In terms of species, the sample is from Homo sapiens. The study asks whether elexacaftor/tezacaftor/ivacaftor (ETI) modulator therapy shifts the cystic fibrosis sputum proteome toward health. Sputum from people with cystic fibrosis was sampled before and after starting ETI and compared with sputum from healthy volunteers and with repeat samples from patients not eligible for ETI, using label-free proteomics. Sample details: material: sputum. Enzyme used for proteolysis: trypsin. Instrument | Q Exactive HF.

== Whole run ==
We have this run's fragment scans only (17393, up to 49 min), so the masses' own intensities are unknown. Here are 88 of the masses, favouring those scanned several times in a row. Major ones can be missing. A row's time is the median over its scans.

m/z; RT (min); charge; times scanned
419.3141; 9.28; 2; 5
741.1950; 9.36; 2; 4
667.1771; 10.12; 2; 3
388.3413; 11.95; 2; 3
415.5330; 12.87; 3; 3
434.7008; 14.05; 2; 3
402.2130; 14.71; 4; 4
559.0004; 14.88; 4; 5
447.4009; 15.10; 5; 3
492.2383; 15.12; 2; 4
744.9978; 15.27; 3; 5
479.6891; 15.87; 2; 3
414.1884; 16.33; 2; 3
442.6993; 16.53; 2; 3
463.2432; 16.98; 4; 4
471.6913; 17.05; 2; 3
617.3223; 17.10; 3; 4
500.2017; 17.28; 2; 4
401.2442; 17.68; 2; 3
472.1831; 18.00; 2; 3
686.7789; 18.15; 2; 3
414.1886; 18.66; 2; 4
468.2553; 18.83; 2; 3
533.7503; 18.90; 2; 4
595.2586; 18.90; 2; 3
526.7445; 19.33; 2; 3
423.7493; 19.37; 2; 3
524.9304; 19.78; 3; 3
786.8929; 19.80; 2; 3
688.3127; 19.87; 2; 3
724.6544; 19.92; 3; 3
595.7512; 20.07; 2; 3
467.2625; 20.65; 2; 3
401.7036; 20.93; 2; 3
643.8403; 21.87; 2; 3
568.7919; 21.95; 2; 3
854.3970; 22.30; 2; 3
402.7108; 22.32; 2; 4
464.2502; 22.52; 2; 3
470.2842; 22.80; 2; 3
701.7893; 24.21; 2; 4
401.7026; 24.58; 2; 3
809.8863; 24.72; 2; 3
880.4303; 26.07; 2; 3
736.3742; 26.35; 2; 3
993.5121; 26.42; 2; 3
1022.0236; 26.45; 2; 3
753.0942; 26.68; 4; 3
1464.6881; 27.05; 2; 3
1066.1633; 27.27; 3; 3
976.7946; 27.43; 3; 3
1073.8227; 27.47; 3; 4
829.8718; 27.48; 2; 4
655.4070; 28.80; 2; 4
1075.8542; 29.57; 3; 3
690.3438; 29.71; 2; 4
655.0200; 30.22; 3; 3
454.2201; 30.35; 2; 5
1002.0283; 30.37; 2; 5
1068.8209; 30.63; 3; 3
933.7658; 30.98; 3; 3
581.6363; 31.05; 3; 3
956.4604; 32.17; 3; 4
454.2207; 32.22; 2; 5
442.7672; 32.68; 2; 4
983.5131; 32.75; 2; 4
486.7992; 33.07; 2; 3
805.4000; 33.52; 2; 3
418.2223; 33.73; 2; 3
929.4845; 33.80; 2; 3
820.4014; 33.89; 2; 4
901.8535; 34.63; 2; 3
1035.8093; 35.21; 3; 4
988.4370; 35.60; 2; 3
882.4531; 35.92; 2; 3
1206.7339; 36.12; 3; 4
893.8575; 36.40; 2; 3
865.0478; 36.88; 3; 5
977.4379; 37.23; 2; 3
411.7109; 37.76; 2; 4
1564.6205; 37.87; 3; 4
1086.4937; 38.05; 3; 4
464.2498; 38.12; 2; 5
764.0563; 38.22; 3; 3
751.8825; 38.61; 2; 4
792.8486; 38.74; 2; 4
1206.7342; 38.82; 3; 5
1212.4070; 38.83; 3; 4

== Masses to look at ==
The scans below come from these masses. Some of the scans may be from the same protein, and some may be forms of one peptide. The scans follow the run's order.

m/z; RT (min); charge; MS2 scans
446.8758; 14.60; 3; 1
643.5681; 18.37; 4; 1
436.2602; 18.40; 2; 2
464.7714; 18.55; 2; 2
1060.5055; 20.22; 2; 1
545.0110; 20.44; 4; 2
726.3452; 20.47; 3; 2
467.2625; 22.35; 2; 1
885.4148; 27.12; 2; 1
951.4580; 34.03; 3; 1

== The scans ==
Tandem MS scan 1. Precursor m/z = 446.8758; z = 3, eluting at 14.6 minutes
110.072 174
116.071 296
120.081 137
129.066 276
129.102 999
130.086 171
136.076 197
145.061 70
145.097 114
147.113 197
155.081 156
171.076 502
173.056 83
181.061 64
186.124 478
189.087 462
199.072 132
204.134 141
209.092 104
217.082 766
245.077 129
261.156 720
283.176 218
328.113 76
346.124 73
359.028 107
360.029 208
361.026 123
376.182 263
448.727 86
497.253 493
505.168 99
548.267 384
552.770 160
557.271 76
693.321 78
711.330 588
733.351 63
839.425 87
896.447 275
Ions assigned: 147.113 is y1 +K | 204.134 is y2 +G | 261.156 is y3 +G | 376.182 is y4 +D | 548.267 is y6 +TA | 711.330 is y7 +Y | 839.425 is y8 +K | 896.447 is y9 +G | 448.727 is y9 2+ | 497.253 is y10 2+ +P | 217.082 is b2 +TD | 346.124 is b3 +E | 129.102 is y1-H2O | 130.086 is y1-NH3 | 186.124 is y2-H2O | 693.321 is y7-H2O | 552.770 is y11-H2O 2+ | 199.072 is b2-H2O | 328.113 is b3-H2O | 189.087 is a2 | 145.061 is int. DG-CO | 155.081 is int. PG | 173.056 is int. DG | 245.077 is int. DE | 283.176 is int. PGK | 136.076 is immonium Y
Candidate sequences:
- TDEPGKYTADGGK (confidence 99%)

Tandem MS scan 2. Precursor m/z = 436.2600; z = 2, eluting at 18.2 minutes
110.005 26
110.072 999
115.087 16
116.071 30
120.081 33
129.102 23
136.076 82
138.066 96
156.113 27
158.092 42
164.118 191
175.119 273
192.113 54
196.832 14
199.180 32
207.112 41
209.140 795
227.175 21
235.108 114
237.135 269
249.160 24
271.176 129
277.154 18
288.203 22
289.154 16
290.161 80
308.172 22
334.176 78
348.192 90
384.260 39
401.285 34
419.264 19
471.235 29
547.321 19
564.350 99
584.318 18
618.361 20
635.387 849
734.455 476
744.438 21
Ions assigned: 175.119 is y1 +R | 288.203 is y2 +I | 401.285 is y3 +I | 564.350 is y4 +Y | 635.387 is y5 +A | 734.455 is y6 +V | 237.135 is b2 +HV | 308.172 is b3 +A | 471.235 is b4 +Y | 584.318 is b5 +I | 158.092 is y1-NH3 | 271.176 is y2-NH3 | 384.260 is y3-NH3 | 547.321 is y4-NH3 | 618.361 is y5-NH3 | 290.161 is b3-H2O | 209.140 is a2 | 199.180 is int. II-CO | 207.112 is int. AY-CO | 227.175 is int. II | 235.108 is int. AY | 249.160 is int. YI-CO | 277.154 is int. YI | 334.176 is int. VAY | 348.192 is int. AYI | 110.072 is immonium H | 136.076 is immonium Y
Candidate sequences:
- HVAYIIR (confidence 99%)

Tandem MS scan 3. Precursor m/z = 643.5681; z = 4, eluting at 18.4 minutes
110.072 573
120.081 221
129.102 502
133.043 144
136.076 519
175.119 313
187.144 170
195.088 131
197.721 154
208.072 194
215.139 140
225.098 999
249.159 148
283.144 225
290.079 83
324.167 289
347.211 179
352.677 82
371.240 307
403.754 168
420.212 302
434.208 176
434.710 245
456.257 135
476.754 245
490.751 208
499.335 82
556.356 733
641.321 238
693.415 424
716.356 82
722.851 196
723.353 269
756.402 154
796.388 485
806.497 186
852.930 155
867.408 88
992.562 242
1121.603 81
Ions assigned: 175.119 is y1 +R | 371.240 is y3 +PV | 499.335 is y4 +K | 556.356 is y5 +G | 693.415 is y6 +H | 347.211 is y6 2+ | 806.497 is y7 +L | 403.754 is y7 2+ | 992.562 is y9 +GE | 1121.603 is y10 +E | 641.321 is y11 2+ +C(+57.02) | 722.851 is y12 2+ +Y | 796.388 is y13 2+ +F | 852.930 is y14 2+ +I | 225.098 is b2 +SH | 324.167 is b3 +V | 352.677 is b6 2+ +KDH | 867.408 is b7 +Y | 434.208 is b7 2+ | 490.751 is b8 2+ +I | 195.088 is int. HG | 290.079 is int. C(+57.02)E | 110.072 is immonium H | 120.081 is immonium F | 133.043 is immonium C(cam) | 136.076 is immonium Y | 723.353 is y12 2+ isotope
Candidate sequences:
- SHVKDHYIFYC(+57.02)EGELHGKPVR (confidence 99%)

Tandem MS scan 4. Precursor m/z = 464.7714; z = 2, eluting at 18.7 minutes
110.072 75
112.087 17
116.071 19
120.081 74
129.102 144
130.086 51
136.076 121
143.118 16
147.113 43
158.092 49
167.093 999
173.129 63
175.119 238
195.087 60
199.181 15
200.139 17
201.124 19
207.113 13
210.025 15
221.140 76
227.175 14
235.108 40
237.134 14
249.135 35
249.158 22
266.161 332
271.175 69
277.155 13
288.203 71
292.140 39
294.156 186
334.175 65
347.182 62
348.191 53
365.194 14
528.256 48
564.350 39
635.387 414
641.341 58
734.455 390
Compared with scan 2, this peptide measures about 57.02 Da heavier. Shared peaks include scan 2's y1, y2, y4, y5 and y6. Shifted by that mass: that scan's b2 to 294.156, b3 to 365.194, b4 to 528.256, b5 to 641.341.
Ions assigned: 175.119 is y1 +R | 288.203 is y2 +I | 564.350 is y4 +YI | 635.387 is y5 +A | 734.455 is y6 +V | 294.156 is b2 +H(+57.02)V | 365.194 is b3 +A | 528.256 is b4 +Y | 641.341 is b5 +I | 158.092 is y1-NH3 | 271.175 is y2-NH3 | 347.182 is b3-H2O | 167.093 is a1 | 266.161 is a2 | 199.181 is int. II-CO | 207.113 is int. AY-CO | 227.175 is int. II | 235.108 is int. AY | 249.158 is int. YI-CO | 277.155 is int. YI | 334.175 is int. VAY | 348.191 is int. AYI | 110.072 is immonium H | 112.087 is immonium R-NH3 | 136.076 is immonium Y
Candidate sequences:
- H(+57.02)VAYIIR (confidence 55%)
- (+57.02)-HVAYIIR (confidence 35%)
The peaks do not settle the modification site.

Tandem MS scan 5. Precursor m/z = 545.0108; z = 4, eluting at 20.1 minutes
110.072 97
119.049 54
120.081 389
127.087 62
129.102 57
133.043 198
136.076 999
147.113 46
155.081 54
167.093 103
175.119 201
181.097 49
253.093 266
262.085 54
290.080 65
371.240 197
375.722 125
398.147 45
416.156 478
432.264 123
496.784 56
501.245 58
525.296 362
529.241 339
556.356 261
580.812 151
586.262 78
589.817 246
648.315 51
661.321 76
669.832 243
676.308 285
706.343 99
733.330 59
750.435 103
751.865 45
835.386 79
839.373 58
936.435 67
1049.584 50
Relative to scan 3, this peptide measures about 394.23 Da lighter. Shared peaks include that scan's y1, y3 and y5.
Ions assigned: 175.119 is y1 +R | 371.240 is y3 +PV | 556.356 is y5 +GK | 750.435 is y6 +H(+57.02) | 375.722 is y6 2+ | 432.264 is y7 2+ +L | 496.784 is y8 2+ +E | 1049.584 is y9 +G | 525.296 is y9 2+ | 589.817 is y10 2+ +E | 669.832 is y11 2+ +C(+57.02) | 501.245 is y12 3+ +Y | 253.093 is b2 +DH | 416.156 is b3 +Y | 529.241 is b4 +I | 676.308 is b5 +F | 839.373 is b6 +Y | 580.812 is y10-H2O 2+ | 661.321 is y11-NH3 2+ | 398.147 is b3-H2O | 648.315 is a5 | 262.085 is int. C(+57.02)E-CO | 290.080 is int. C(+57.02)E | 110.072 is immonium H | 120.081 is immonium F | 133.043 is immonium C(cam) | 136.076 is immonium Y
Candidate sequences:
- DHYIFYC(+57.02)EGELH(+57.02)GKPVR (confidence 75%)

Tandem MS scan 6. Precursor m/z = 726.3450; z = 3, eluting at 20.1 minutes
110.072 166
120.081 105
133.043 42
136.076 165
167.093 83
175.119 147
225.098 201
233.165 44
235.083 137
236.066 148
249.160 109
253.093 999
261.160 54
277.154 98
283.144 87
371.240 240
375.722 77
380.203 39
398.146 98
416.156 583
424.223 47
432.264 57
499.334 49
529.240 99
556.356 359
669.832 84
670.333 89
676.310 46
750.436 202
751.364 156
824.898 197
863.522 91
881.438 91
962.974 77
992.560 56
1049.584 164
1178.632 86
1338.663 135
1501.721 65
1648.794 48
Against scan 3, the neutral mass is about 394.23 Da lighter. Shared peaks include scan 3's y1, y3, y4 and y5.
Ions assigned: 175.119 is y1 +R | 371.240 is y3 +PV | 499.334 is y4 +K | 556.356 is y5 +G | 750.436 is y6 +H(+57.02) | 375.722 is y6 2+ | 863.522 is y7 +L | 432.264 is y7 2+ | 992.560 is y8 +E | 1049.584 is y9 +G | 1178.632 is y10 +E | 1338.663 is y11 +C(+57.02) | 669.832 is y11 2+ | 1501.721 is y12 +Y | 751.364 is y12 2+ | 1648.794 is y13 +F | 824.898 is y13 2+ | 881.438 is y14 2+ +I | 962.974 is y15 2+ +Y | 253.093 is b2 +DH | 416.156 is b3 +Y | 529.240 is b4 +I | 676.310 is b5 +F | 235.083 is b2-H2O | 398.146 is b3-H2O | 225.098 is a2 | 233.165 is int. IF-CO | 249.160 is int. YI-CO | 261.160 is int. IF | 277.154 is int. YI | 380.203 is int. H(+57.02)GK | 424.223 is int. YIF | 110.072 is immonium H | 120.081 is immonium F | 133.043 is immonium C(cam) | 136.076 is immonium Y | 670.333 is y11 2+ isotope
Candidate sequences:
- DHYIFYC(+57.02)EGELH(+57.02)GKPVR (confidence 90%)

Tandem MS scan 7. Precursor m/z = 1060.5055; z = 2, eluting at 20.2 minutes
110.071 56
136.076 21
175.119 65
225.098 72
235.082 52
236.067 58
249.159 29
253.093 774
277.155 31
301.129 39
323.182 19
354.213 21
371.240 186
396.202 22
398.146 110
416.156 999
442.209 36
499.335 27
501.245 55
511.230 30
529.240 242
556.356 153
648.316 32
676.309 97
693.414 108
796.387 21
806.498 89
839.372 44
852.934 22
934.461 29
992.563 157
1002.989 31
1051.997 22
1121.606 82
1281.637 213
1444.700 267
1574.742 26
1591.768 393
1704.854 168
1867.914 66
Relative to scan 6, this peptide measures about 57.02 Da lighter. Shared peaks include that scan's b2, b3, b4, b5, y1, y3, y4 and y5. Shifted by that mass: scan 6's y6 to 693.414, y7 to 806.498, y9 to 992.563, y10 to 1121.606, y11 to 1281.637.
Ions assigned: 175.119 is y1 +R | 371.240 is y3 +PV | 499.335 is y4 +K | 556.356 is y5 +G | 693.414 is y6 +H | 806.498 is y7 +L | 992.563 is y9 +GE | 1121.606 is y10 +E | 1281.637 is y11 +C(+57.02) | 1444.700 is y12 +Y | 1591.768 is y13 +F | 796.387 is y13 2+ | 1704.854 is y14 +I | 852.934 is y14 2+ | 1867.914 is y15 +Y | 934.461 is y15 2+ | 1002.989 is y16 2+ +H | 253.093 is b2 +DH | 416.156 is b3 +Y | 529.240 is b4 +I | 676.309 is b5 +F | 839.372 is b6 +Y | 354.213 is y3-NH3 | 1574.742 is y13-NH3 | 235.082 is b2-H2O | 398.146 is b3-H2O | 511.230 is b4-H2O | 225.098 is a2 | 501.245 is a4 | 648.316 is a5 | 1051.997 is parent-NH3 2+ | 249.159 is int. YI-CO | 277.155 is int. YI | 301.129 is int. HY | 323.182 is int. HGK | 110.071 is immonium H | 136.076 is immonium Y
Candidate sequences:
- DHYIFYC(+57.02)EGELHGKPVR (confidence 99%)

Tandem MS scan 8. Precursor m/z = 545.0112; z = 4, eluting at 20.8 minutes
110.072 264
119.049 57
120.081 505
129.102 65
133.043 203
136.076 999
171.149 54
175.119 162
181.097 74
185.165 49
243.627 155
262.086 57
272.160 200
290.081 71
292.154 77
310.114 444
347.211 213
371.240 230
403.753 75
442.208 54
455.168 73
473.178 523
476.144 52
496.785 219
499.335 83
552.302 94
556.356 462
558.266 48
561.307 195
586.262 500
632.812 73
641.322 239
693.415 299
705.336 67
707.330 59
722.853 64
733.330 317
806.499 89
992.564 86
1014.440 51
Ions assigned: 175.119 is y1 +R | 371.240 is y3 +PV | 499.335 is y4 +K | 556.356 is y5 +G | 693.415 is y6 +H | 347.211 is y6 2+ | 806.499 is y7 +L | 403.753 is y7 2+ | 992.564 is y9 +GE | 496.785 is y9 2+ | 561.307 is y10 2+ +E | 641.322 is y11 2+ +C(+57.02) | 722.853 is y12 2+ +Y | 310.114 is b2 +(+57.02)-DH | 473.178 is b3 +Y | 586.262 is b4 +I | 733.330 is b5 +F | 552.302 is y10-H2O 2+ | 632.812 is y11-NH3 2+ | 455.168 is b3-H2O | 558.266 is a4 | 705.336 is a5 | 262.086 is int. C(+57.02)E-CO | 290.081 is int. C(+57.02)E | 476.144 is int. C(+57.02)EGE | 110.072 is immonium H | 120.081 is immonium F | 133.043 is immonium C(cam) | 136.076 is immonium Y
Candidate sequences:
- (+57.02)-DHYIFYC(+57.02)EGELHGKPVR (confidence 45%)
- DH(+57.02)YIFYC(+57.02)EGELHGKPVR (confidence 25%)
The peaks do not settle the modification site.

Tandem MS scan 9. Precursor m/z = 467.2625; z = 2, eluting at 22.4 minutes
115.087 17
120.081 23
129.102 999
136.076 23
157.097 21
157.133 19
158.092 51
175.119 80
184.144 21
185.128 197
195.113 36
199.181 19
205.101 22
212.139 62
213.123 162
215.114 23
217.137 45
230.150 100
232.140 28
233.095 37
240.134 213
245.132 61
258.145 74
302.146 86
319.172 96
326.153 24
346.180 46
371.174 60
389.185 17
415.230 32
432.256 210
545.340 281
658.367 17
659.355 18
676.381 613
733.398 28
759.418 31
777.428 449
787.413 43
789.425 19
Ions assigned: 175.119 is y1 +R | 232.140 is y2 +G | 319.172 is y3 +S | 432.256 is y4 +I | 545.340 is y5 +L | 676.381 is y6 +M | 777.428 is y7 +T | 157.097 is b1 +(+57.02)-V | 258.145 is b2 +T | 389.185 is b3 +M | 158.092 is y1-NH3 | 215.114 is y2-NH3 | 302.146 is y3-NH3 | 415.230 is y4-NH3 | 658.367 is y6-H2O | 659.355 is y6-NH3 | 240.134 is b2-H2O | 371.174 is b3-H2O | 129.102 is a1 | 230.150 is a2 | 205.101 is int. TM-CO | 217.137 is int. ML-CO | 233.095 is int. TM | 245.132 is int. ML | 346.180 is int. TML
Candidate sequences:
- (+57.02)-VTMLISGR (confidence 85%)

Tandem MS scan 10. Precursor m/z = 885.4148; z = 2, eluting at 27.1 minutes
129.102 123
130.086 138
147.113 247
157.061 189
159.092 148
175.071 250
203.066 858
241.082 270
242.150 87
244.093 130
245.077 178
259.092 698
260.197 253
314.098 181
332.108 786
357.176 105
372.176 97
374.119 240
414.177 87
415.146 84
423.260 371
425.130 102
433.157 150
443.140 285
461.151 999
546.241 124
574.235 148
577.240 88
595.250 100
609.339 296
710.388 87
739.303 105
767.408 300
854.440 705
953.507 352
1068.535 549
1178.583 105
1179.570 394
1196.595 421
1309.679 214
Ions assigned: 147.113 is y1 +K | 260.197 is y2 +L | 423.260 is y3 +Y | 609.339 is y4 +W | 710.388 is y5 +T | 767.408 is y6 +G | 854.440 is y7 +S | 953.507 is y8 +V | 1068.535 is y9 +D | 1196.595 is y10 +Q | 1309.679 is y11 +I | 203.066 is b2 +SD | 332.108 is b3 +E | 461.151 is b4 +E | 574.235 is b5 +I | 129.102 is y1-H2O | 130.086 is y1-NH3 | 1178.583 is y10-H2O | 1179.570 is y10-NH3 | 314.098 is b3-H2O | 443.140 is b4-H2O | 175.071 is a2 | 433.157 is a4 | 546.241 is a5 | 241.082 is int. EE-H2O | 242.150 is int. IQ | 244.093 is int. QD | 245.077 is int. DE | 259.092 is int. EE | 357.176 is int. IQD | 372.176 is int. EEI | 374.119 is int. DEE | 159.092 is immonium W
Candidate sequences:
- SDEEIQDVSGTWYLK (confidence 99%)

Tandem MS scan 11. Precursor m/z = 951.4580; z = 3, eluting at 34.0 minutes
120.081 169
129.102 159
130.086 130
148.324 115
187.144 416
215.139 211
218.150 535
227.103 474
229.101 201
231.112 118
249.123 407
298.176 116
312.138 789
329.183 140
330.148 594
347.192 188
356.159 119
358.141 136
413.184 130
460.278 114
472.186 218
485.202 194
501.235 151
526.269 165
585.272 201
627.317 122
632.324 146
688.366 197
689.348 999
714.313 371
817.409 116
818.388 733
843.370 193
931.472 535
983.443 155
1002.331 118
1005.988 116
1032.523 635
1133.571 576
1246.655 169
Ions assigned: 218.150 is y2 +AK | 347.192 is y3 +E | 460.278 is y4 +L | 632.324 is y6 +GN(+0.98) | 689.348 is y7 +G | 818.388 is y8 +E | 931.472 is y9 +L | 1032.523 is y10 +T | 1133.571 is y11 +T | 1246.655 is y12 +L | 129.102 is y1-H2O | 130.086 is y1-NH3 | 329.183 is y3-H2O | 356.159 is b3-H2O | 485.202 is b4-H2O | 843.370 is b7-H2O | 249.123 is a2 | 187.144 is int. TL-CO | 215.139 is int. TL | 227.103 is int. PE | 229.101 is int. PM | 298.176 is int. VTP | 312.138 is int. TPM-H2O | 330.148 is int. TPM | 358.141 is int. PEM | 472.186 is int. PEMN | 585.272 is int. PEMNL | 714.313 is int. PEMNLE | 120.081 is immonium F
Candidate sequences:
- EFPEMNLESVTPMTLTTLEGGN(+0.98)LEAK (confidence 85%)

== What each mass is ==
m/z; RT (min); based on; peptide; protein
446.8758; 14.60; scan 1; TDEPGKYTADGGK; LCN1
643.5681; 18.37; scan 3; SHVKDHYIFYC(+57.02)EGELHGKPVR; LCN1
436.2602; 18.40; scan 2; HVAYIIR; LCN1 (or a close relative)
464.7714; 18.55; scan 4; H(+57.02)VAYIIR (site uncertain); LCN1 (or a close relative)
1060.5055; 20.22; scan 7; DHYIFYC(+57.02)EGELHGKPVR; LCN1
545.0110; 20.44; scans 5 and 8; DHYIFYC(+57.02)EGELH(+57.02)GKPVR (uncertain); LCN1, if the peptide is right
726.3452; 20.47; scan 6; DHYIFYC(+57.02)EGELH(+57.02)GKPVR; LCN1
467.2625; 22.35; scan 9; (+57.02)-VTMLISGR; LCN1
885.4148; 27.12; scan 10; SDEEIQDVSGTWYLK; LCN1 (or a close relative)
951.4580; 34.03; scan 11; EFPEMNLESVTPMTLTTLEGGN(+0.98)LEAK; LCN1

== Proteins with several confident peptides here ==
- Scans 1, 2, 3, 4, 6, 7, 9, 10 and 11: 7 peptides of Lipocalin-1 (LCN1, P31025). These scans cover residues 24-38, 45-78 and 89-129 of its 176 residues. 2 of the peptides could also come from a close relative. Scans 5 and 8 may belong here too.